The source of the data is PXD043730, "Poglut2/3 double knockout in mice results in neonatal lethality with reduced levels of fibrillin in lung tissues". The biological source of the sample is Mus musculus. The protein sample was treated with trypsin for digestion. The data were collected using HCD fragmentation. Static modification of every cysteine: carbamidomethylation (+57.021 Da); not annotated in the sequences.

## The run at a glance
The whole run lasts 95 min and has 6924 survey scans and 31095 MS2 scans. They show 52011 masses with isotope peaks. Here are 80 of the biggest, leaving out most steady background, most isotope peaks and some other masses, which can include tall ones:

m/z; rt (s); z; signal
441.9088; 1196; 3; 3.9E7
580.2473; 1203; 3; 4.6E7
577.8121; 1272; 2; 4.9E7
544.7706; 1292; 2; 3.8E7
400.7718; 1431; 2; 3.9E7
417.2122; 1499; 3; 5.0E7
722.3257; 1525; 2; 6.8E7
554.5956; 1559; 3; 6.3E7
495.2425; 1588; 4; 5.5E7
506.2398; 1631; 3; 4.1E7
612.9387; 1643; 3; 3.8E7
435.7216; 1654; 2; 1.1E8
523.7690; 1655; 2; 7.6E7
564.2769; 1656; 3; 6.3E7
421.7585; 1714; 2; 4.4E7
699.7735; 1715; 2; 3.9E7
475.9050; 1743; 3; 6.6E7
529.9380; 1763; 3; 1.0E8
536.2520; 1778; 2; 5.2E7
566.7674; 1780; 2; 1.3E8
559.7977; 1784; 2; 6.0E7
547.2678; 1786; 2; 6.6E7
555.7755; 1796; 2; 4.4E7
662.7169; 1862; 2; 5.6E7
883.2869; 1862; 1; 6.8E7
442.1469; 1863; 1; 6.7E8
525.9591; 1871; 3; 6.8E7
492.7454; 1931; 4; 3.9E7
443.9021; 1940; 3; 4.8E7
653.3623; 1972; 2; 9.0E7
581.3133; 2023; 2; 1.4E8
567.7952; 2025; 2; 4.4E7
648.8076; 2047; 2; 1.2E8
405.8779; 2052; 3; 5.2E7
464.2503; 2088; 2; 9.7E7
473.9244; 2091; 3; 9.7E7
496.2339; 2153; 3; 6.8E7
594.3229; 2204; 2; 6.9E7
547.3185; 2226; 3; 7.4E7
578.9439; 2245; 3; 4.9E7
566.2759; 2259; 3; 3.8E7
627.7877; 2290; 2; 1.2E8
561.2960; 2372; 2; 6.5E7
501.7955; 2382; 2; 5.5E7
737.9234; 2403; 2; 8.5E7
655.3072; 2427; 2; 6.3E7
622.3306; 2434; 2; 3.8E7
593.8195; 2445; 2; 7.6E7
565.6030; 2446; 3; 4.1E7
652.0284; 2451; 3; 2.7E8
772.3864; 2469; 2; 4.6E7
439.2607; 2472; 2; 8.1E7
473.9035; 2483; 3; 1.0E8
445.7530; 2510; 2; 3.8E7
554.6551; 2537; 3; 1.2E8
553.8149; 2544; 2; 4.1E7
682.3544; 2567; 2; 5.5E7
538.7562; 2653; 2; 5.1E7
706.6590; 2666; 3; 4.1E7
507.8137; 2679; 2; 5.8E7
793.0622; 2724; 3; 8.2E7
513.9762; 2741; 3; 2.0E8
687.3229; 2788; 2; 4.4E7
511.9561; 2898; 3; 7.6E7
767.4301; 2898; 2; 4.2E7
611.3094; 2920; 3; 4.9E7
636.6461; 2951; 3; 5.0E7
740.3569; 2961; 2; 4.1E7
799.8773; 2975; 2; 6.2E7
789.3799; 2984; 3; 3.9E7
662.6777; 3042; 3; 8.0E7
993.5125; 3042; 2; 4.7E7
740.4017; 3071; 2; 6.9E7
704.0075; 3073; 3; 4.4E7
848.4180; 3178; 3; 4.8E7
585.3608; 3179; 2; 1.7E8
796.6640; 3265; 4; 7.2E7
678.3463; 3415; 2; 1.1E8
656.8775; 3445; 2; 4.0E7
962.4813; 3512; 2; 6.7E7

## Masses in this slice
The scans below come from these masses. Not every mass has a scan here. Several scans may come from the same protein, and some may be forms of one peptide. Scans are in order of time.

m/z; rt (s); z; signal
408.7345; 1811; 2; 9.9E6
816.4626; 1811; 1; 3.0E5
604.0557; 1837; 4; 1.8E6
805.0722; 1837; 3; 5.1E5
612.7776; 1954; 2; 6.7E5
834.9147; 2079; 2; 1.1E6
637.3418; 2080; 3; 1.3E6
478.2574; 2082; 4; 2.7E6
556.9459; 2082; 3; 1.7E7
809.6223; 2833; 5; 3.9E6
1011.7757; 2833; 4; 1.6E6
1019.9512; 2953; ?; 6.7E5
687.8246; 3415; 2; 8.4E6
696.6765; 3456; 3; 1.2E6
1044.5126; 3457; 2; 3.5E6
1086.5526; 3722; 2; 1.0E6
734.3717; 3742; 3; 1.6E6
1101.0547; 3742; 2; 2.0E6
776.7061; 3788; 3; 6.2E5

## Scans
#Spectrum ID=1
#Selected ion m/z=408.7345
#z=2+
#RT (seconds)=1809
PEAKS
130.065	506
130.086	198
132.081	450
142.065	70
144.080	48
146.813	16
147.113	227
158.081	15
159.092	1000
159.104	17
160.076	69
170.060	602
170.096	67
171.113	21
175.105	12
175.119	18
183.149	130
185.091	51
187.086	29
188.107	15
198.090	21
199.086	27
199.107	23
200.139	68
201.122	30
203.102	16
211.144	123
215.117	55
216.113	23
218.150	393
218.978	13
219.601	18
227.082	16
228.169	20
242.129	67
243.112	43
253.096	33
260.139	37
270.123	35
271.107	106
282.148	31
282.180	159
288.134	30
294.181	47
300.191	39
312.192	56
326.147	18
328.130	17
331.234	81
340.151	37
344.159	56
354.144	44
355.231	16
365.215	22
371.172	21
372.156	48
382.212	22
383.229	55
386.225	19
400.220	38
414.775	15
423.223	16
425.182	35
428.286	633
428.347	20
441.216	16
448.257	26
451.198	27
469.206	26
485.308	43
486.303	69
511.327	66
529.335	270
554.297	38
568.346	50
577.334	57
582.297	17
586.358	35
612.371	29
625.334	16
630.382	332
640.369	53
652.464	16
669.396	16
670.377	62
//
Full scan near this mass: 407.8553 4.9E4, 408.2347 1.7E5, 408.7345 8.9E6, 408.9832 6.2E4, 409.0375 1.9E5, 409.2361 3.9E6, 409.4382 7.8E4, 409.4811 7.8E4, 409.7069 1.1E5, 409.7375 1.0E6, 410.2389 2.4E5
Ranked matches:
1. WTTPLAK | near certain
Fragment matches: 159.092 [imm(W)] | 428.286 [y4] | 218.150 [y2] | 630.382 [y6] | 529.335 [y5] | 147.113 [y1] | 130.086 [y1-NH3] | 282.180 [internal PLA] | 183.149 [internal PL-CO] | 211.144 [internal PL] | 331.234 [y3] | 200.139 [y2-H2O] | 511.327 [y5-H2O] | 312.192 [internal TPL] | 383.229 [internal TPLA] | 185.091 [internal TT-H2O] | 294.181 [internal TPL-H2O] | 400.220 [precursor-NH3(2+)] | 260.139 [a2] | 270.123 [b2-H2O] | 288.134 [b2] | 201.122 [y2-NH3] | 612.371 [y6-H2O] | 199.107 [internal TP] | 371.172 [b3-H2O] | 171.113 [internal TP-CO] | 203.102 [internal TT]

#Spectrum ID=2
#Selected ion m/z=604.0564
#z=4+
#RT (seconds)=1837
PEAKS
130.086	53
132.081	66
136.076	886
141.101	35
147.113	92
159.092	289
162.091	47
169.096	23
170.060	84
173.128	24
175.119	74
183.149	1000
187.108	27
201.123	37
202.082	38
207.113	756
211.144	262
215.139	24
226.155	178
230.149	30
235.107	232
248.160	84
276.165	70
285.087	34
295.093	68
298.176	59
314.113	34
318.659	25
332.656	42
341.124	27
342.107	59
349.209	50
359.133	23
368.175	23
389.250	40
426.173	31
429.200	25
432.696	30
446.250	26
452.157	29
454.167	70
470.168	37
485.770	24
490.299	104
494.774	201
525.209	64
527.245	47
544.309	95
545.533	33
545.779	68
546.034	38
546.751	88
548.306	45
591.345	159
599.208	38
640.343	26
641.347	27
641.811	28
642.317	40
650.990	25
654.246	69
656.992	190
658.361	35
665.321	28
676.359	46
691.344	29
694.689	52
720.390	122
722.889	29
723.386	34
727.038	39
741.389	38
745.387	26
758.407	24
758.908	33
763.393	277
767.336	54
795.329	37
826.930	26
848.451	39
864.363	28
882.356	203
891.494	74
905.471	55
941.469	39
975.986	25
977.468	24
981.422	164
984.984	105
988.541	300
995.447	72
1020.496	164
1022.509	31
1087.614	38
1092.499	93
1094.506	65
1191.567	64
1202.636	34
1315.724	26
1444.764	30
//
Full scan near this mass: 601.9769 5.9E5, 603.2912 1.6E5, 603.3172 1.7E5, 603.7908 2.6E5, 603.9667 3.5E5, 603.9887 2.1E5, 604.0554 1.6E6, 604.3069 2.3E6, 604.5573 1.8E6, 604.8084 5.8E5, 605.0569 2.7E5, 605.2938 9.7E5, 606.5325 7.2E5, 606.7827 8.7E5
Ranked matches:
1. YAPISGGDHAEIDVPKSQQATTK | near certain
Fragment matches: 183.149 [internal PI-CO] | 136.076 [imm(Y)] | 207.113 [a2] | 988.541 [y9] | 763.393 [y7] | 211.144 [internal PI] | 235.107 [b2] | 494.774 [y9(2+)] | 656.992 [y19(3+)] | 226.155 [internal PK] | 984.984 [y19(2+)] | 544.309 [y10(2+)] | 147.113 [y1] | 248.160 [y2] | 891.494 [y8] | 545.779 [y21(4+) 13C] | 298.176 [internal PIS] | 130.086 [y1-NH3] | 694.689 [y20(3+)] | 349.209 [y3] | 527.245 [internal PISGGD] | 676.359 [y6] | 548.306 [y5] | 727.038 [y21(3+)] | 941.469 [y18(2+)] | 1087.614 [y10] | 202.082 [internal SGG] | 546.034 [y21(4+) 13C2] | 201.123 [internal IS] | 141.101 [internal AP-CO] | 658.361 [y12(2+)] | 723.386 [y13(2+) 13C] | 1202.636 [y11] | 758.908 [y14(2+) 13C] | 545.533 [y21(4+)] | 230.149 [y2-H2O] | 1444.764 [y13] | 722.889 [y13(2+)] | 665.321 [b19(3+)] | 745.387 [y7-H2O] | 1315.724 [y12] | 446.250 [y8(2+)] | 826.930 [y15(2+)] | 640.343 [internal PKSQQA] | 429.200 [internal AEID] | 975.986 [y19-H2O(2+)] | 758.407 [y14(2+)] | 485.770 [y9-H2O(2+)] | 173.128 [internal IS-CO] | 169.096 [internal AP]

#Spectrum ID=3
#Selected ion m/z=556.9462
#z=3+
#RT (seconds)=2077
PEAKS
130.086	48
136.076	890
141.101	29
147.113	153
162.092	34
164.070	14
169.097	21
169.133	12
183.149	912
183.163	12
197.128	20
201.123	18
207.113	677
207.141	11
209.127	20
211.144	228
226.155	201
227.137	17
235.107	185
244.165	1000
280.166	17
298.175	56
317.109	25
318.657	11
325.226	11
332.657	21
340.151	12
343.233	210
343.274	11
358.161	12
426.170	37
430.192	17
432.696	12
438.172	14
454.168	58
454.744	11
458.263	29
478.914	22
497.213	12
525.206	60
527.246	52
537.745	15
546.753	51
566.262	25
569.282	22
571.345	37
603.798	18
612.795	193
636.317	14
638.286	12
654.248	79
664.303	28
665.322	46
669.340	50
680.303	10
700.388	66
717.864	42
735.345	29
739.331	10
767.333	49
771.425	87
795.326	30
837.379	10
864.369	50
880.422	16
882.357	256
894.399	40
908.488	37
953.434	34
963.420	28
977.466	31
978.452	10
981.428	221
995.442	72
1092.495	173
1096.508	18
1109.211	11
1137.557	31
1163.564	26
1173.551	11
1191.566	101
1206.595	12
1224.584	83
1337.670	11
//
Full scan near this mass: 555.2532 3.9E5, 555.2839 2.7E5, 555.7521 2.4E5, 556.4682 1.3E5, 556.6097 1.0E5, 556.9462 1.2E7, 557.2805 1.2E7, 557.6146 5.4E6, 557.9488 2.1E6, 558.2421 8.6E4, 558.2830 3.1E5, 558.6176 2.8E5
Compared with scan 2, the neutral mass is about 744.38 Da lighter. Recurring here: that scan's b2 and y1. Moved by the same mass: scan 2's y9 to 244.165 (y2 here), y10 to 343.233 (y3 here), y11 to 458.263 (y4 here), y12 to 571.345 (y5 here), y13 to 700.388 (y6 here).
Ranked matches:
1. YAPISGGDHAEIDVPK | near certain
Fragment matches: 244.165 [y2] | 183.149 [internal PI-CO] | 136.076 [imm(Y)] | 207.113 [a2] | 211.144 [internal PI] | 343.233 [y3] | 226.155 [y2-H2O] | 612.795 [y12(2+)] | 235.107 [b2] | 147.113 [y1] | 771.425 [y7] | 1224.584 [y12] | 700.388 [y6] | 298.175 [internal PIS] | 527.246 [internal PISGGD] | 669.340 [y13(2+)] | 130.086 [y1-NH3] | 717.864 [y14(2+)] | 571.345 [y5] | 908.488 [y8] | 1137.557 [y11] | 458.263 [y4] | 141.101 [internal AP-CO] | 317.109 [internal SGGD] | 569.282 [y11(2+)] | 478.914 [y14(3+)] | 169.097 [internal AP] | 197.128 [internal VP] | 603.798 [y12-H2O(2+)] | 201.123 [internal IS] | 280.166 [internal PIS-H2O] | 227.137 [y2-NH3] | 340.151 [internal EID-H2O] | 358.161 [internal EID] | 169.133 [internal VP-CO] | 454.744 [y8(2+)] | 325.226 [y3-H2O] | 1337.670 [y13]

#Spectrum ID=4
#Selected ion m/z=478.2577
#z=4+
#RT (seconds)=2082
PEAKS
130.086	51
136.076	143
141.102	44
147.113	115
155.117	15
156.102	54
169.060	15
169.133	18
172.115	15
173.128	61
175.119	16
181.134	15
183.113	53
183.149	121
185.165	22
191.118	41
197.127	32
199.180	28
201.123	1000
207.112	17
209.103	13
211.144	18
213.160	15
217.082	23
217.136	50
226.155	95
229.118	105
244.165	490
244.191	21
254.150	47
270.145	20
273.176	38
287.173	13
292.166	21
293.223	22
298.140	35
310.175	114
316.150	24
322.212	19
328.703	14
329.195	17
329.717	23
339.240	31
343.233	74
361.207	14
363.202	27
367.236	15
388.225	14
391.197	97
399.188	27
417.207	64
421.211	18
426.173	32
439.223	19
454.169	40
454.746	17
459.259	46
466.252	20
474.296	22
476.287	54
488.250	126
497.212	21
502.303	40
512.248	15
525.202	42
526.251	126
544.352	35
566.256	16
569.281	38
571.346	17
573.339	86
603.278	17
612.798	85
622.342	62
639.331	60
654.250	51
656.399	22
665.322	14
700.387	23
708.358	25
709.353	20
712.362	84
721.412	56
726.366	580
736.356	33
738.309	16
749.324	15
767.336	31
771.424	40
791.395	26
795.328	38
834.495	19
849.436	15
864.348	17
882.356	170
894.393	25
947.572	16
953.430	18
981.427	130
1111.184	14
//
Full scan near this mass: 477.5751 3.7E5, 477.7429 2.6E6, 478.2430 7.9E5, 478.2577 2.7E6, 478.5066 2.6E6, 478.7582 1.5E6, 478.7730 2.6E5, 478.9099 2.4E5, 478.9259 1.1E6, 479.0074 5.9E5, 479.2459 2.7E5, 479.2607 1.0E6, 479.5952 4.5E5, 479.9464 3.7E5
Compared with scan 3, the neutral mass is about 241.18 Da heavier. Shared peaks include that scan's y2, y3, y5, y6, y7, y8(2+), y11(2+) and y12(2+). Moved by the same mass: that scan's b2 to 476.287 (b4 here).
Ranked matches:
1. IKYAPISGGDHAEIDVPK | near certain
Fragment matches: 244.165 [y2] | 136.076 [imm(Y)] | 147.113 [y1] | 226.155 [y2-H2O] | 573.339 [b5] | 612.798 [y12(2+)] | 343.233 [y3] | 476.287 [b4] | 130.086 [y1-NH3] | 459.259 [b4-NH3] | 771.424 [y7] | 569.281 [y11(2+)] | 363.202 [internal KYA] | 700.387 [y6] | 709.353 [y14-NH3(2+)] | 454.746 [y8(2+)] | 571.346 [y5] | 388.225 [b3-NH3] | 287.173 [b5(2+)]
Looks chimeric with: AGNNMLLVGVHGPR (3+, m/z 478.93): 175.119 [y1] | 329.195 [y3] | 466.252 [y4] | 622.342 [y6] | 721.412 [y7] | 834.495 [y8]

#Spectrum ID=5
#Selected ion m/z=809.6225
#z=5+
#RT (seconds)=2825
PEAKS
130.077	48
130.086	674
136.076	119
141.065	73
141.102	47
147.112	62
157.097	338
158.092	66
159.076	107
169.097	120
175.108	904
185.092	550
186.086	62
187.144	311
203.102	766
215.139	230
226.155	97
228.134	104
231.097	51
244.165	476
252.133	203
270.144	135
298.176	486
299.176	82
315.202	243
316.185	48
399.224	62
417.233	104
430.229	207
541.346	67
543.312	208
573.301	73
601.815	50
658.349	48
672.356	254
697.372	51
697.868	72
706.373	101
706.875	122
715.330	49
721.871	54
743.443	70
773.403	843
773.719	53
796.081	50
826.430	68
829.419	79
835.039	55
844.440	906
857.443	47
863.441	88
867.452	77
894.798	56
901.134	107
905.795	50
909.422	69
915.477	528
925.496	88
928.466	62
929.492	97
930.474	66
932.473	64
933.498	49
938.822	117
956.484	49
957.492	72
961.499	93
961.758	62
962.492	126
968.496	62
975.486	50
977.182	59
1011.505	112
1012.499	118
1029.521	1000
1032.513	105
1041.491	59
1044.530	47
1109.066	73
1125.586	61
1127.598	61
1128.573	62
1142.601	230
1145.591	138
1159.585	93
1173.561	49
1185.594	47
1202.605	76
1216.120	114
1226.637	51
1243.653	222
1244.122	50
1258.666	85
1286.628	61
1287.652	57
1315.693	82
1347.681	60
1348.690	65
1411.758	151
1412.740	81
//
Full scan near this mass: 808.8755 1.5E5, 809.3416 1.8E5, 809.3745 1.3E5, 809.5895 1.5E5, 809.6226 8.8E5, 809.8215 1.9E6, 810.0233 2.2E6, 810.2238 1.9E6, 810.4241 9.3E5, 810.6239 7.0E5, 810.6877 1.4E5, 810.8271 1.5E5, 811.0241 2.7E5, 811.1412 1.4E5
Ranked matches:
1. TTLTGLRPGTEYGIGVSAVKGDKESDPATINAATEIDAPK | very likely
Fragment matches: 1029.521 [y10] | 844.440 [y8] | 175.108 [a2] | 773.403 [y7] | 203.102 [b2] | 130.086 [y1-NH3] | 185.092 [b2-H2O] | 915.477 [y9] | 298.176 [b3-H2O] | 244.165 [y2] | 157.097 [internal GV] | 187.144 [internal TL-CO] | 672.356 [y6] | 315.202 [y3] | 1142.601 [y11] | 215.139 [internal TL] | 1243.653 [y12] | 543.312 [y5] | 430.229 [y4] | 252.133 [internal PAT-H2O] | 270.144 [internal PAT] | 706.875 [y14(2+) 13C] | 169.097 [internal PA] | 136.076 [imm(Y)] | 1012.499 [y10-NH3] | 1011.505 [y10-H2O] | 159.076 [internal TG] | 417.233 [b4] | 228.134 [internal IN] | 706.373 [y14(2+)] | 226.155 [y2-H2O] | 141.065 [internal TG-H2O] | 697.868 [y14-H2O(2+) 13C] | 743.443 [b7] | 826.430 [y8-H2O] | 158.092 [internal NA-CO] | 1348.690 [precursor(3+)] | 399.224 [b4-H2O] | 186.086 [internal NA] | 147.112 [y1] | 1125.586 [y11-NH3] | 1127.598 [b11] | 1347.681 [b13] | 231.097 [internal TE] | 697.372 [y14-H2O(2+)] | 316.185 [b3] | 141.102 [internal PA-CO]

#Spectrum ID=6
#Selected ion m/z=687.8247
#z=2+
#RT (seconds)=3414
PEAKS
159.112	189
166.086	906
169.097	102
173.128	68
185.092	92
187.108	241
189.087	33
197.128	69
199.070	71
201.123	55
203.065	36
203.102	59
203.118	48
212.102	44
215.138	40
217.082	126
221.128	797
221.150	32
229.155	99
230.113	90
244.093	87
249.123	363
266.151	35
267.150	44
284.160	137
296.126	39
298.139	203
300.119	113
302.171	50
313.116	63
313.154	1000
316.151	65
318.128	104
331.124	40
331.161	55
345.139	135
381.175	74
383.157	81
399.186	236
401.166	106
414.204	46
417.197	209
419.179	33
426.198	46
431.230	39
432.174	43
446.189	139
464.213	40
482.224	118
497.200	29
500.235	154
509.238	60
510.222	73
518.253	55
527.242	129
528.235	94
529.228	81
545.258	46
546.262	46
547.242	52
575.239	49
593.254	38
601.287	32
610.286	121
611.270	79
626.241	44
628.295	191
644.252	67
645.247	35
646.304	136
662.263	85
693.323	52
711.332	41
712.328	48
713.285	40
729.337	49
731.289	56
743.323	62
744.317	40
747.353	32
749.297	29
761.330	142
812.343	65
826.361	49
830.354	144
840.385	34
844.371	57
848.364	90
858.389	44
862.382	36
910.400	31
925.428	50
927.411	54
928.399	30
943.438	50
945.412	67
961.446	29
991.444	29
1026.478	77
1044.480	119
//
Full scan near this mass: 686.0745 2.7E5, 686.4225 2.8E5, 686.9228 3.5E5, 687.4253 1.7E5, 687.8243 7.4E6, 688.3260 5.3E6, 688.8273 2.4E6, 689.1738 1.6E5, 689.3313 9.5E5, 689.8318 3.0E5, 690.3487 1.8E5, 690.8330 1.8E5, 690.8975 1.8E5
Ranked matches:
1. VSETTQDSLTFF | near certain
Fragment matches: 313.154 [y2] | 166.086 [y1] | 221.128 [internal TF-CO] | 249.123 [internal TF] | 187.108 [b2] | 399.186 [b4-H2O] | 417.197 [b4] | 298.139 [b3-H2O] | 628.295 [b6-H2O] | 159.112 [a2] | 500.235 [b5-H2O] | 830.354 [b8-H2O] | 761.330 [b7] | 446.189 [internal TTQD] | 284.160 [internal SLT-H2O] | 646.304 [b6] | 345.139 [internal TQD] | 217.082 [internal SE] | 1044.480 [b10-H2O] | 300.119 [internal SET-H2O] | 318.128 [internal SET] | 169.097 [b2-H2O] | 185.092 [internal TT-H2O] | 230.113 [internal TQ] | 848.364 [b8] | 244.093 [internal QD] | 199.070 [internal SE-H2O] | 197.128 [internal LT-H2O] | 173.128 [internal SL-CO] | 316.151 [b3] | 313.116 [internal QDS-H2O] | 743.323 [b7-H2O] | 203.102 [internal TT] | 331.161 [internal TTQ] | 518.253 [b5] | 201.123 [internal SL] | 302.171 [internal SLT] | 943.438 [b9-H2O] | 729.337 [y6] | 414.204 [y3] | 212.102 [internal TQ-H2O] | 432.174 [internal TQDS] | 711.332 [y6-H2O] | 331.124 [internal QDS] | 215.138 [internal LT] | 203.065 [internal DS] | 840.385 [y7-NH3] | 189.087 [internal SE-CO] | 419.179 [internal SETT] | 961.446 [b9]

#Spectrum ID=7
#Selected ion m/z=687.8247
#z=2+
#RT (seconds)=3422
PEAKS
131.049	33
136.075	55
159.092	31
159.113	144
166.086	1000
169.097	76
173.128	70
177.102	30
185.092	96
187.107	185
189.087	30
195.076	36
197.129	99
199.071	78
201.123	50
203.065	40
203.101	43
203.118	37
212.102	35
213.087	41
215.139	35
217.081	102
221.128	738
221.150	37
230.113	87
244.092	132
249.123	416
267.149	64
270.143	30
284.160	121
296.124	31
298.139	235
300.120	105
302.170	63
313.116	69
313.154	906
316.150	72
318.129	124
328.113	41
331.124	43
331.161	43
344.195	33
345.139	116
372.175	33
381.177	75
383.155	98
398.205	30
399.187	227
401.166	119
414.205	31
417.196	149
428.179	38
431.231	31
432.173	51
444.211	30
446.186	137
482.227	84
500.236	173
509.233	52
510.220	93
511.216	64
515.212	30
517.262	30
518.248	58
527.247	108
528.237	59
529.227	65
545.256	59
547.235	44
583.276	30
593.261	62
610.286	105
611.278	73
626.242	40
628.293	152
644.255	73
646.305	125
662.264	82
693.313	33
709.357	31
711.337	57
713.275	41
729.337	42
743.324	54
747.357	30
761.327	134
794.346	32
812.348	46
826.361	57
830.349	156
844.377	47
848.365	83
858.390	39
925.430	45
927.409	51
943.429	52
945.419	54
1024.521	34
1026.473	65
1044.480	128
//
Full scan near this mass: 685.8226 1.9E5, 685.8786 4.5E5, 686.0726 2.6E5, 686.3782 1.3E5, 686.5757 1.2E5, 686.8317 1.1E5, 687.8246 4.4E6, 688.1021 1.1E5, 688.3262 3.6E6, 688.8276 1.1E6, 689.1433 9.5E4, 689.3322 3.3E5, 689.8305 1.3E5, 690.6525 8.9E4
Same precursor as scan 6 and at about the same time. The peaks in common include scan 6's b5, b6, b7, b8, y1, y2, y3 and y6.
Ranked matches:
1. VSETTQDSLTFF | near certain
Fragment matches: 166.086 [y1] | 313.154 [y2] | 221.128 [internal TF-CO] | 249.123 [internal TF] | 298.139 [b3-H2O] | 399.187 [b4-H2O] | 187.107 [b2] | 500.236 [b5-H2O] | 830.349 [b8-H2O] | 628.293 [b6-H2O] | 417.196 [b4] | 159.113 [a2] | 446.186 [internal TTQD] | 761.327 [b7] | 244.092 [internal QD] | 1044.480 [b10-H2O] | 646.305 [b6] | 318.129 [internal SET] | 284.160 [internal SLT-H2O] | 345.139 [internal TQD] | 300.120 [internal SET-H2O] | 217.081 [internal SE] | 197.129 [internal LT-H2O] | 185.092 [internal TT-H2O] | 230.113 [internal TQ] | 848.365 [b8] | 199.071 [internal SE-H2O] | 169.097 [b2-H2O] | 316.150 [b3] | 173.128 [internal SL-CO] | 313.116 [internal QDS-H2O] | 302.170 [internal SLT] | 518.248 [b5] | 711.337 [y6-H2O] | 743.324 [b7-H2O] | 943.429 [b9-H2O] | 432.173 [internal TQDS] | 201.123 [internal SL] | 331.161 [internal TTQ] | 331.124 [internal QDS] | 203.101 [internal TT] | 729.337 [y6] | 203.065 [internal DS] | 215.139 [internal LT] | 212.102 [internal TQ-H2O] | 414.205 [y3] | 189.087 [internal SE-CO] | 444.211 [internal QDSL]

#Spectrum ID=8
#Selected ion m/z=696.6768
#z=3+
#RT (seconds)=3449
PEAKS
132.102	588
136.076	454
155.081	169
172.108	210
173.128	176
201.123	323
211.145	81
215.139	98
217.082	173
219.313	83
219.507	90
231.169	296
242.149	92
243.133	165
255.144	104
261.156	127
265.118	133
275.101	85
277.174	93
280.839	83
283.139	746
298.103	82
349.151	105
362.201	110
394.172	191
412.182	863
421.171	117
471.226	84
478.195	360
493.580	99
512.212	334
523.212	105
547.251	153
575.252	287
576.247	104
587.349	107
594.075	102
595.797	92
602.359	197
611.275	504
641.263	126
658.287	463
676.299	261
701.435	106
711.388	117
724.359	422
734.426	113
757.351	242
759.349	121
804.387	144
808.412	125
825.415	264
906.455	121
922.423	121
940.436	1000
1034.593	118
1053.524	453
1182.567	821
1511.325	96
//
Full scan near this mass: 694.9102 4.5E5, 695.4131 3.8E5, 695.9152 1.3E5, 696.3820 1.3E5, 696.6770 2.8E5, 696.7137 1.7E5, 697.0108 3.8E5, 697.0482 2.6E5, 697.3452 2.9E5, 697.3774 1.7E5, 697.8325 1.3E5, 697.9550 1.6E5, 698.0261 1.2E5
Ranked matches:
1. DATSHVLTDLEPGQEYTVL | near certain
Fragment matches: 940.436 [b9] | 412.182 [internal EPGQ] | 1182.567 [b11] | 283.139 [internal PGQ] | 132.102 [y1] | 611.275 [b6] | 136.076 [imm(Y)] | 1053.524 [b10] | 724.359 [b7] | 478.195 [internal GQEY] | 512.212 [b5] | 231.169 [y2] | 825.415 [b8] | 906.455 [y8] | 922.423 [b9-H2O] | 421.171 [internal QEY]

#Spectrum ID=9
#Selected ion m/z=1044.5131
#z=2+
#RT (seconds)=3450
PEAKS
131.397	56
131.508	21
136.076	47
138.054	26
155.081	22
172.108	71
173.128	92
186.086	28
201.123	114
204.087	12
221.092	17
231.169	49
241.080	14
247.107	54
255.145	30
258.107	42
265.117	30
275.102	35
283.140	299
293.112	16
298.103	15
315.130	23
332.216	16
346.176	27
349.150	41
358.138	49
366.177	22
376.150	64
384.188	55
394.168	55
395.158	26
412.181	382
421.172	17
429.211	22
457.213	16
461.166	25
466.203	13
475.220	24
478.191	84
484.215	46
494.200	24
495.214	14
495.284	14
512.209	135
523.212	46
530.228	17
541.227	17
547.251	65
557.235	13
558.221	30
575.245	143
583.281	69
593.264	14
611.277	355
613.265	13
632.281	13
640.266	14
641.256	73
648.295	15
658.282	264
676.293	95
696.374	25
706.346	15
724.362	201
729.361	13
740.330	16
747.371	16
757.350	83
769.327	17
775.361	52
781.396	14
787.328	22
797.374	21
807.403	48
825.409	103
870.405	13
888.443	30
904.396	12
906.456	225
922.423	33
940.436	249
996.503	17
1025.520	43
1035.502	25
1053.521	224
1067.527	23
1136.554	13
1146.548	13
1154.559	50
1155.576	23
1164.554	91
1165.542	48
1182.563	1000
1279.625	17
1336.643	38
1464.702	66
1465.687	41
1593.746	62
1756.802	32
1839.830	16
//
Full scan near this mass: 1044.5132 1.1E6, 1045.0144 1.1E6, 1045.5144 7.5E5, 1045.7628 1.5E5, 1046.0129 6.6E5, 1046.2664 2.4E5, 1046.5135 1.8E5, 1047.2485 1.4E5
Same neutral mass as scan 8, in a different charge state and at about the same time. The peaks in common include scan 8's b6, b7, b8, b9, b10, b11, y2 and y8.
Ranked matches:
1. DATSHVLTDLEPGQEYTVL | near certain
Fragment matches: 1182.563 [b11] | 412.181 [internal EPGQ] | 611.277 [b6] | 283.140 [internal PGQ] | 940.436 [b9] | 906.456 [y8] | 1053.521 [b10] | 724.362 [b7] | 575.245 [internal PGQEY] | 512.209 [b5] | 201.123 [internal TV] | 825.409 [b8] | 676.293 [internal PGQEYT] | 173.128 [internal TV-CO] | 1164.554 [b11-H2O] | 478.191 [internal GQEY] | 583.281 [a6] | 1464.702 [b14] | 1593.746 [b15] | 247.107 [internal YT-H2O] | 231.169 [y2] | 807.403 [b8-H2O] | 136.076 [imm(Y)] | 484.215 [a5] | 1025.520 [a10] | 258.107 [internal QE] | 1336.643 [b13] | 275.102 [internal EY-H2O] | 922.423 [b9-H2O] | 1756.802 [b16] | 265.117 [internal YT] | 888.443 [y8-H2O] | 186.086 [internal GQ] | 1035.502 [y9] | 494.200 [b5-H2O] | 315.130 [internal GQE] | 155.081 [internal PG] | 797.374 [b15(2+)] | 421.172 [internal QEY] | 1279.625 [b12] | 332.216 [y3] | 293.112 [internal EY] | 1839.830 [b17-H2O] | 706.346 [b7-H2O] | 593.264 [b6-H2O] | 495.284 [y4]

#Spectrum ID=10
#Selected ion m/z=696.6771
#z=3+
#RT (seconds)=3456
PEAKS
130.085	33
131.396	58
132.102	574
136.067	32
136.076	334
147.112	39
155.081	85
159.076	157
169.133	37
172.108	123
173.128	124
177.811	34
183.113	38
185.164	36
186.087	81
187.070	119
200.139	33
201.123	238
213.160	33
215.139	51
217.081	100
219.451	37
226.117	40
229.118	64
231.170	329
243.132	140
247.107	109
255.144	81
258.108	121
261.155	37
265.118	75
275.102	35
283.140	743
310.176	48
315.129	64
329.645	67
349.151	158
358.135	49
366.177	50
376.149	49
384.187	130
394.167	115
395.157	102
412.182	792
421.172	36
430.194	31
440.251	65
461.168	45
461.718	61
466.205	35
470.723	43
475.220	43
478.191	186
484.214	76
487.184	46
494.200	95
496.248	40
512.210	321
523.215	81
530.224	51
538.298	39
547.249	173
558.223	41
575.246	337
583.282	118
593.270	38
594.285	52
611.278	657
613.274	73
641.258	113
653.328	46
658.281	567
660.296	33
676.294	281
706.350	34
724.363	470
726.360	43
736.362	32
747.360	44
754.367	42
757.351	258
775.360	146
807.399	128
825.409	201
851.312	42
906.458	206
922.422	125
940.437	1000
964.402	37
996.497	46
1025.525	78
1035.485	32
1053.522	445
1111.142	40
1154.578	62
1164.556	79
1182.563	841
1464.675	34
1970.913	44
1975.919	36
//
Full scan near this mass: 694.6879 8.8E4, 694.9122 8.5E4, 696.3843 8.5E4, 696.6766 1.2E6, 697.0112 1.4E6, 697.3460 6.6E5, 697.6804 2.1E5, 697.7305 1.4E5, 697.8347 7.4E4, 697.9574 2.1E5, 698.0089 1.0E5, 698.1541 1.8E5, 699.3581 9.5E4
Same precursor as scan 8 and at about the same time. The peaks in common include that scan's b7, b8, b9, b10, b11, y1, y2 and y8.
Ranked matches:
1. DATSHVLTDLEPGQEYTVL | near certain
Fragment matches: 940.437 [b9] | 1182.563 [b11] | 412.182 [internal EPGQ] | 283.140 [internal PGQ] | 611.278 [b6] | 132.102 [y1] | 724.363 [b7] | 1053.522 [b10] | 575.246 [internal PGQEY] | 136.076 [imm(Y)] | 231.170 [y2] | 512.210 [b5] | 676.294 [internal PGQEYT] | 201.123 [internal TV] | 906.458 [y8] | 825.409 [b8] | 478.191 [internal GQEY] | 159.076 [a2] | 243.132 [internal LE] | 807.399 [b8-H2O] | 922.422 [b9-H2O] | 173.128 [internal TV-CO] | 258.108 [internal QE] | 187.070 [b2] | 583.282 [a6] | 247.107 [internal YT-H2O] | 217.081 [internal TD] | 494.200 [b5-H2O] | 155.081 [internal PG] | 186.087 [internal GQ] | 1164.556 [b11-H2O] | 1025.525 [a10] | 484.214 [a5] | 265.118 [internal YT] | 315.129 [internal GQE] | 229.118 [internal DL] | 461.718 [b9-H2O(2+)] | 215.139 [internal LT] | 470.723 [b9(2+)] | 593.270 [b6-H2O] | 183.113 [internal TV-H2O] | 421.172 [internal QEY] | 706.350 [b7-H2O] | 213.160 [y2-H2O]

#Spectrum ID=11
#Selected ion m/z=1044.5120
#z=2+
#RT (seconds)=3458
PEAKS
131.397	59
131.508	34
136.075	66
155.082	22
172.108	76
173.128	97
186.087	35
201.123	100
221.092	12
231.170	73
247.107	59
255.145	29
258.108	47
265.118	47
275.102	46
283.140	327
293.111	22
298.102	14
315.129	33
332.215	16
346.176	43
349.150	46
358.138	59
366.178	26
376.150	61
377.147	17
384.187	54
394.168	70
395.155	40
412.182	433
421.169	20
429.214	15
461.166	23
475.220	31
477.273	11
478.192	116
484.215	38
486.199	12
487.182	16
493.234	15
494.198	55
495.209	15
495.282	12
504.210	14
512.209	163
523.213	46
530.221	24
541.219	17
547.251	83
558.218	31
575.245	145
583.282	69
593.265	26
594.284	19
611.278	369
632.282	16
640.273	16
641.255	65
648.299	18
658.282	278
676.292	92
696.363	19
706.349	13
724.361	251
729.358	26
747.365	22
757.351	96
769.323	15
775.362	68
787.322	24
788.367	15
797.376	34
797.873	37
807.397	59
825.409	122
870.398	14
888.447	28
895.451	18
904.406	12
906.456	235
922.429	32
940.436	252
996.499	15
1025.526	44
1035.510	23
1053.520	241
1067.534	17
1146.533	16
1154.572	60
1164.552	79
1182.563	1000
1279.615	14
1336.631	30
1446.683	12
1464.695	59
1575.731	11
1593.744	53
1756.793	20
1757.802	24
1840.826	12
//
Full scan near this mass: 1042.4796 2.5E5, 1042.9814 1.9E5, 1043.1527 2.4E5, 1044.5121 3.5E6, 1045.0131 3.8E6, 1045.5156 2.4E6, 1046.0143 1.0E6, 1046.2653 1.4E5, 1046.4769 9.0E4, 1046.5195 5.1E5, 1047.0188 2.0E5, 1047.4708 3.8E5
Same neutral mass as scan 10, at another charge and at about the same time. The peaks in common include that scan's b6, b7, b8, b9, b10, b11, y2 and y8.
Ranked matches:
1. DATSHVLTDLEPGQEYTVL | near certain
Fragment matches: 1182.563 [b11] | 412.182 [internal EPGQ] | 611.278 [b6] | 283.140 [internal PGQ] | 940.436 [b9] | 724.361 [b7] | 1053.520 [b10] | 906.456 [y8] | 512.209 [b5] | 575.245 [internal PGQEY] | 825.409 [b8] | 478.192 [internal GQEY] | 201.123 [internal TV] | 173.128 [internal TV-CO] | 676.292 [internal PGQEYT] | 1164.552 [b11-H2O] | 231.170 [y2] | 583.282 [a6] | 136.075 [imm(Y)] | 1154.572 [a11] | 1464.695 [b14] | 807.397 [b8-H2O] | 247.107 [internal YT-H2O] | 494.198 [b5-H2O] | 1593.744 [b15] | 258.108 [internal QE] | 265.118 [internal YT] | 275.102 [internal EY-H2O] | 1025.526 [a10] | 484.215 [a5] | 797.873 [b15(2+) 13C] | 186.087 [internal GQ] | 797.376 [b15(2+)] | 315.129 [internal GQE] | 922.429 [b9-H2O] | 1336.631 [b13] | 888.447 [y8-H2O] | 593.265 [b6-H2O] | 1757.802 [b16 13C] | 293.111 [internal EY] | 155.082 [internal PG] | 421.169 [internal QEY] | 1756.793 [b16] | 696.363 [a7] | 332.215 [y3] | 788.367 [b15-H2O(2+)] | 870.398 [b16-NH3(2+)] | 1279.615 [b12] | 706.349 [b7-H2O] | 1446.683 [b14-H2O] | 495.282 [y4] | 1840.826 [b17-NH3] | 1575.731 [b15-H2O] | 477.273 [y4-H2O]

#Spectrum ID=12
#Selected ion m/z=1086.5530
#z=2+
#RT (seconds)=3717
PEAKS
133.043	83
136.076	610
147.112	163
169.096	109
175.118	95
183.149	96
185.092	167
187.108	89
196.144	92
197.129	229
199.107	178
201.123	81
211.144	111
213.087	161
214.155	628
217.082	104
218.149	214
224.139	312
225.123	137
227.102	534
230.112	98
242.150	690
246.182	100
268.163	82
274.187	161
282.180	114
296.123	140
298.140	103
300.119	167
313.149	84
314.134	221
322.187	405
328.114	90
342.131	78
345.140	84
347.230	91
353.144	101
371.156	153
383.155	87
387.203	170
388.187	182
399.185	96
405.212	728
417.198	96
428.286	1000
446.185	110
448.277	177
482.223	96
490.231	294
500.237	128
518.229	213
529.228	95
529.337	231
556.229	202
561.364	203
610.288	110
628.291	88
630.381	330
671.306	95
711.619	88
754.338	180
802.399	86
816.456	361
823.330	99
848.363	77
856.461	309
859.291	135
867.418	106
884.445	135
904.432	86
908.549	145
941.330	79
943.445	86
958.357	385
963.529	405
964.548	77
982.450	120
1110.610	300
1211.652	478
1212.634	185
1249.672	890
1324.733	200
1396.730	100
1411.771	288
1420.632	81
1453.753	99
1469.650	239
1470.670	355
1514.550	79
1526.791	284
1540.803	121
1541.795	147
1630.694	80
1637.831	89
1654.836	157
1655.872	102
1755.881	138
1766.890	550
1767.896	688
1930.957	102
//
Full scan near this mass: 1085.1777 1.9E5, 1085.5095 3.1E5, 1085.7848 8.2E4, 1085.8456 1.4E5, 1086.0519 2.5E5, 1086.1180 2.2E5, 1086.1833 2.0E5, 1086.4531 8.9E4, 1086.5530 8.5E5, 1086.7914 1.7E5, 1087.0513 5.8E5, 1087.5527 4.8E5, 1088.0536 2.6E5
Against scan 6, this peptide measures about 797.46 Da heavier. Shared peaks include scan 6's b2, b4 and b8. Moved by the same mass: scan 6's y1 to 963.529 (y8 here), y2 to 1110.610 (y9 here), y3 to 1211.652 (y10 here), y6 to 1526.791 (y13 here).
Ranked matches:
1. VSETTQDSLTFFWTTPLAK | near certain
Fragment matches: 428.286 [y4] | 1211.652 [y10] | 963.529 [y8] | 816.456 [y7] | 630.381 [y6] | 1110.610 [y9] | 1411.771 [y12] | 1526.791 [y13] | 529.337 [y5] | 218.149 [y2] | 1324.733 [y11] | 147.112 [y1] | 1654.836 [y14] | 1755.881 [y15] | 500.237 [b5-H2O] | 282.180 [internal PLA] | 446.185 [internal TTQD] | 169.096 [b2-H2O] | 298.140 [b3-H2O] | 399.185 [b4-H2O] | 417.198 [b4] | 1637.831 [y14-NH3] | 187.108 [b2] | 628.291 [b6-H2O] | 943.445 [b9-H2O] | 345.140 [internal TQD] | 201.123 [y2-NH3] | 848.363 [b8]
Looks chimeric with: QLYPESGFPEDFSILTTVK (2+, m/z 1086.05): 242.150 [b2] | 246.182 [y2] | 347.230 [y3] | 405.212 [b3] | 448.277 [y4] | 561.364 [y5] | 908.549 [y8] | 1249.672 [y11] | 1396.730 [y12] | 1453.753 [y13] | 1766.890 [y16]

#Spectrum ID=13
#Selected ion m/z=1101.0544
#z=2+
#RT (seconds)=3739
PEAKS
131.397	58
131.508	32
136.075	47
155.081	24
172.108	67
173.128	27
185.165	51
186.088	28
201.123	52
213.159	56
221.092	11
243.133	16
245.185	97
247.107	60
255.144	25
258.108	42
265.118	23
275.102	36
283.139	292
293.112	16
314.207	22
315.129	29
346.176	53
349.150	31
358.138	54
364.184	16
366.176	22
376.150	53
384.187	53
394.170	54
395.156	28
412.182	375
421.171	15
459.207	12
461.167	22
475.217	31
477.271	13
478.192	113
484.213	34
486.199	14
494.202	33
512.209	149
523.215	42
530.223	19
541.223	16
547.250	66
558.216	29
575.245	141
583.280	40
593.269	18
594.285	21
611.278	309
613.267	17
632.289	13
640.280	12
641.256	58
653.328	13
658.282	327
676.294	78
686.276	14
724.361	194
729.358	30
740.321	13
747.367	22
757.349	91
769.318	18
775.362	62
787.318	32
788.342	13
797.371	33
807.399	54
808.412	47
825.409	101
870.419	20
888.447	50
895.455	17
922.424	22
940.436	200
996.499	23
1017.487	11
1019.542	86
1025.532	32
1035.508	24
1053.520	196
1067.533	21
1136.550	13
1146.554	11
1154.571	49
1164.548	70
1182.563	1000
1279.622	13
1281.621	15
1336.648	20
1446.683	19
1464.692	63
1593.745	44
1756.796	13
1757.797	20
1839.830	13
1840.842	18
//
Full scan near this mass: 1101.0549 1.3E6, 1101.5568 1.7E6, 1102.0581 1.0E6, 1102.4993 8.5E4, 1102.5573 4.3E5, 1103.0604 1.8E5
Against scan 9, the neutral mass is about 113.08 Da heavier. The peaks in common include that scan's b10, b11, b12, b13, b14, b15, b15(2+) and b16. Moved by the same mass: that scan's y8 to 1019.542 (y9 here).
Ranked matches:
1. DATSHVLTDLEPGQEYTVLL | near certain
Fragment matches: 1182.563 [b11] | 412.182 [internal EPGQ] | 611.278 [b6] | 283.139 [internal PGQ] | 940.436 [b9] | 1053.520 [b10] | 724.361 [b7] | 512.209 [b5] | 575.245 [internal PGQEY] | 478.192 [internal GQEY] | 825.409 [b8] | 245.185 [y2] | 1019.542 [y9] | 676.294 [internal PGQEYT] | 1164.548 [b11-H2O] | 1464.692 [b14] | 247.107 [internal YT-H2O] | 213.159 [internal VL] | 807.399 [b8-H2O] | 346.176 [internal YTV-H2O] | 201.123 [internal TV] | 185.165 [internal VL-CO] | 1154.571 [a11] | 136.075 [imm(Y)] | 1593.745 [b15] | 258.108 [internal QE] | 583.280 [a6] | 275.102 [internal EY-H2O] | 484.213 [a5] | 797.371 [b15(2+)] | 494.202 [b5-H2O] | 1025.532 [a10] | 315.129 [internal GQE] | 186.088 [internal GQ] | 173.128 [internal TV-CO] | 1035.508 [b19(2+)] | 155.081 [internal PG] | 265.118 [internal YT] | 314.207 [internal VLT] | 922.424 [b9-H2O] | 1336.648 [b13] | 1757.797 [b16 13C] | 1446.683 [b14-H2O] | 1840.842 [b17-H2O 13C] | 593.269 [b6-H2O] | 293.112 [internal EY] | 243.133 [internal LE] | 364.184 [internal YTV] | 421.171 [internal QEY] | 477.271 [internal YTVL] | 1839.830 [b17-H2O] | 1756.796 [b16] | 1279.622 [b12] | 459.207 [internal TDLE]

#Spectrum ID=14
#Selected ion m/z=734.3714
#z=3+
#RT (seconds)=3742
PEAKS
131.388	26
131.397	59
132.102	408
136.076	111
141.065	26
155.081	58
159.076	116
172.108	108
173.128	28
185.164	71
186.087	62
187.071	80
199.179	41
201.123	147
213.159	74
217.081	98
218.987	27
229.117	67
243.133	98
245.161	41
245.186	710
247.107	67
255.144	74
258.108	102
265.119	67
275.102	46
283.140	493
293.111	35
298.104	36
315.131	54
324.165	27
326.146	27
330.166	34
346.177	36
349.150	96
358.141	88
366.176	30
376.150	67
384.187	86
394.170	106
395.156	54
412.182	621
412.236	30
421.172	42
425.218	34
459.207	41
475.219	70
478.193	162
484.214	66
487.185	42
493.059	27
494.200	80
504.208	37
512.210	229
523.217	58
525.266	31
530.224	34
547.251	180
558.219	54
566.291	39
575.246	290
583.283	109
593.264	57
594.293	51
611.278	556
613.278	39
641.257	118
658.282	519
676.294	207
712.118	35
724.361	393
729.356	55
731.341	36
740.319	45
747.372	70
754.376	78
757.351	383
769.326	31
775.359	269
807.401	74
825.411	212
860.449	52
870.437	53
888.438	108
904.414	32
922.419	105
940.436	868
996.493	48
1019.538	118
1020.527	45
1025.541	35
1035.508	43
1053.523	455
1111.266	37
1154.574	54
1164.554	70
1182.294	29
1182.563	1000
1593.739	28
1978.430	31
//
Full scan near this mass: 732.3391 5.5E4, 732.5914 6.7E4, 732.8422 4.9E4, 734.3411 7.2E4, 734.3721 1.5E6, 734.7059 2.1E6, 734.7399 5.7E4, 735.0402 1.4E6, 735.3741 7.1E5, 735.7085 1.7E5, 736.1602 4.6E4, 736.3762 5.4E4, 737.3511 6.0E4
Same neutral mass as scan 13, in a different charge state and at about the same time. Shared peaks include scan 13's b8, b9, b10, b11, b15, b19(2+), y2 and y9.
Ranked matches:
1. DATSHVLTDLEPGQEYTVLL | near certain
Fragment matches: 1182.563 [b11] | 940.436 [b9] | 245.186 [y2] | 412.182 [internal EPGQ] | 611.278 [b6] | 283.140 [internal PGQ] | 1053.523 [b10] | 132.102 [y1] | 724.361 [b7] | 575.246 [internal PGQEY] | 512.210 [b5] | 825.411 [b8] | 676.294 [internal PGQEYT] | 478.193 [internal GQEY] | 201.123 [internal TV] | 1019.538 [y9] | 159.076 [a2] | 136.076 [imm(Y)] | 583.283 [a6] | 922.419 [b9-H2O] | 258.108 [internal QE] | 243.133 [internal LE] | 217.081 [internal TD] | 494.200 [b5-H2O] | 187.071 [b2] | 213.159 [internal VL] | 807.401 [b8-H2O] | 185.164 [internal VL-CO] | 1164.554 [b11-H2O] | 265.119 [internal YT] | 247.107 [internal YT-H2O] | 229.117 [internal DL] | 484.214 [a5] | 186.087 [internal GQ] | 155.081 [internal PG] | 593.264 [b6-H2O] | 315.131 [internal GQE] | 1154.574 [a11] | 275.102 [internal EY-H2O] | 1035.508 [b19(2+)] | 421.172 [internal QEY] | 459.207 [internal TDLE] | 293.111 [internal EY] | 330.166 [internal LTD] | 173.128 [internal TV-CO] | 1593.739 [b15] | 326.146 [internal TSH] | 324.165 [internal SHV]

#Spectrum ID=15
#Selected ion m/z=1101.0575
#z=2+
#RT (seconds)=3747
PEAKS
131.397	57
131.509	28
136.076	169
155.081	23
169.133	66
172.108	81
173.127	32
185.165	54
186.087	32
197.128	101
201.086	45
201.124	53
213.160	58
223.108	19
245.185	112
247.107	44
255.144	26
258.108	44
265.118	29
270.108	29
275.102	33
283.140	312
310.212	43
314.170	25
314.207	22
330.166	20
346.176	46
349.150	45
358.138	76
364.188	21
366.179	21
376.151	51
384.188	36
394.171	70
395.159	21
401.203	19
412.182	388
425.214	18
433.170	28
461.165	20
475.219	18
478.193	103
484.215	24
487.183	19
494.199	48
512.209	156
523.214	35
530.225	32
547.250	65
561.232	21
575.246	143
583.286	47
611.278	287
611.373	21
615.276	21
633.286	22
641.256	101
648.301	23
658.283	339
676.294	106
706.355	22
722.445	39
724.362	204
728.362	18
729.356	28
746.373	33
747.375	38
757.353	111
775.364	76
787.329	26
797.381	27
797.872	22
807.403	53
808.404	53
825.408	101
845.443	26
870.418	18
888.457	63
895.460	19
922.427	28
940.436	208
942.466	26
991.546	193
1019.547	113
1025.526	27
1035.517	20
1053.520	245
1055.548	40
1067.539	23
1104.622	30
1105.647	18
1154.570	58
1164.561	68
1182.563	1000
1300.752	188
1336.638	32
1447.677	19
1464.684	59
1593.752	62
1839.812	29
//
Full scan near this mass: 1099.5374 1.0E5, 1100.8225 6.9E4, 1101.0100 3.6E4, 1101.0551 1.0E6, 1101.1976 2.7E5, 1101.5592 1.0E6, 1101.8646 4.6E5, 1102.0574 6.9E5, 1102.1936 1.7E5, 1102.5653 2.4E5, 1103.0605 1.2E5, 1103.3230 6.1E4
Same precursor as scan 13 and at about the same time. Shared peaks include scan 13's b10, b11, b13, b14, b15, b15(2+), y2 and y9.
Ranked matches:
1. DATSHVLTDLEPGQEYTVLL | near certain
Fragment matches: 1182.563 [b11] | 412.182 [internal EPGQ] | 283.140 [internal PGQ] | 611.278 [b6] | 1053.520 [b10] | 940.436 [b9] | 724.362 [b7] | 136.076 [imm(Y)] | 512.209 [b5] | 575.246 [internal PGQEY] | 1019.547 [y9] | 245.185 [y2] | 676.294 [internal PGQEYT] | 478.193 [internal GQEY] | 825.408 [b8] | 1164.561 [b11-H2O] | 1593.752 [b15] | 1464.684 [b14] | 213.160 [internal VL] | 1154.570 [a11] | 185.165 [internal VL-CO] | 201.124 [internal TV] | 808.404 [b8-H2O 13C] | 807.403 [b8-H2O] | 494.199 [b5-H2O] | 583.286 [a6] | 346.176 [internal YTV-H2O] | 258.108 [internal QE] | 247.107 [internal YT-H2O] | 1336.638 [b13] | 173.127 [internal TV-CO] | 186.087 [internal GQ] | 265.118 [internal YT] | 270.108 [b3-H2O] | 922.427 [b9-H2O] | 797.381 [b15(2+)] | 1025.526 [a10] | 484.215 [a5] | 155.081 [internal PG] | 706.355 [b7-H2O] | 314.207 [internal VLT] | 364.188 [internal YTV] | 330.166 [internal LTD] | 1447.677 [b14-NH3] | 425.214 [internal TSHV]

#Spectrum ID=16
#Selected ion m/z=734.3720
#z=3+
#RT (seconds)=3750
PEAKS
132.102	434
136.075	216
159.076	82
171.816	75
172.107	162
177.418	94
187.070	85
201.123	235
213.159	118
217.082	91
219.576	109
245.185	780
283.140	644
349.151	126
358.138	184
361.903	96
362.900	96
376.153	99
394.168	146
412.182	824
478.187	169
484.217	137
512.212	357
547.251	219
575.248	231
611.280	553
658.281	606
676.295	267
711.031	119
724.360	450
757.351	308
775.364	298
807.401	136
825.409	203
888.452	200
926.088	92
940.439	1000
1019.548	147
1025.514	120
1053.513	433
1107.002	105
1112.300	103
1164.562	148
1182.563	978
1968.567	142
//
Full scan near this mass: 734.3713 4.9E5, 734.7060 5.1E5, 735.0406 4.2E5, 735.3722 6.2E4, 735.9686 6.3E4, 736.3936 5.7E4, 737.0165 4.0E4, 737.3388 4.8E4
The same neutral mass as scan 13, in a different charge state and at about the same time. Recurring here: scan 13's b6, b7, b8, b9, b10, b11, y2 and y9.
Ranked matches:
1. DATSHVLTDLEPGQEYTVLL | near certain
Fragment matches: 940.439 [b9] | 1182.563 [b11] | 412.182 [internal EPGQ] | 245.185 [y2] | 283.140 [internal PGQ] | 611.280 [b6] | 724.360 [b7] | 132.102 [y1] | 1053.513 [b10] | 512.212 [b5] | 676.295 [internal PGQEYT] | 201.123 [internal TV] | 575.248 [internal PGQEY] | 136.075 [imm(Y)] | 825.409 [b8] | 1164.562 [b11-H2O] | 1019.548 [y9] | 484.217 [a5] | 807.401 [b8-H2O] | 213.159 [internal VL] | 217.082 [internal TD] | 187.070 [b2] | 159.076 [a2]

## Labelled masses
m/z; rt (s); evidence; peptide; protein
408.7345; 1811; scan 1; WTTPLAK; Tnc
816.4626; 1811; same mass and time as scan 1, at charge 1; WTTPLAK; Tnc
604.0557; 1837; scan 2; YAPISGGDHAEIDVPKSQQATTK; Tnc
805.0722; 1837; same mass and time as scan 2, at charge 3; YAPISGGDHAEIDVPKSQQATTK; Tnc
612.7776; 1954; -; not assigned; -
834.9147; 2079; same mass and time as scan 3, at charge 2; YAPISGGDHAEIDVPK; Tnc
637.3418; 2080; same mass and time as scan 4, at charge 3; IKYAPISGGDHAEIDVPK; Tnc
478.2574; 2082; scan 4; IKYAPISGGDHAEIDVPK; Tnc
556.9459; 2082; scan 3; YAPISGGDHAEIDVPK; Tnc
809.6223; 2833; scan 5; TTLTGLRPGTEYGIGVSAVKGDKESDPATINAATEIDAPK; Tnc
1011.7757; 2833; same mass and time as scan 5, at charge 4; TTLTGLRPGTEYGIGVSAVKGDKESDPATINAATEIDAPK; Tnc
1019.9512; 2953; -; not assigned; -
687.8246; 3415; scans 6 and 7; VSETTQDSLTFF; Tnc
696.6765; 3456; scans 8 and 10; DATSHVLTDLEPGQEYTVL; Tnc
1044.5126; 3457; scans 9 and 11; DATSHVLTDLEPGQEYTVL; Tnc
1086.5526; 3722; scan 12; VSETTQDSLTFFWTTPLAK; Tnc
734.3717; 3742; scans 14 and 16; DATSHVLTDLEPGQEYTVLL; Tnc
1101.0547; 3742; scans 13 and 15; DATSHVLTDLEPGQEYTVLL; Tnc
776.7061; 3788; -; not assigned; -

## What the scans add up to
- Scans 1, 2, 3, 4, 5, 6, 7, 8, 9, 10, 11, 12, 13, 14, 15 and 16: 9 peptides of Tenascin (Tnc, Q80YX1). These scans cover residues 925-989, 993-1011 and 1034-1053 of its 2110 residues.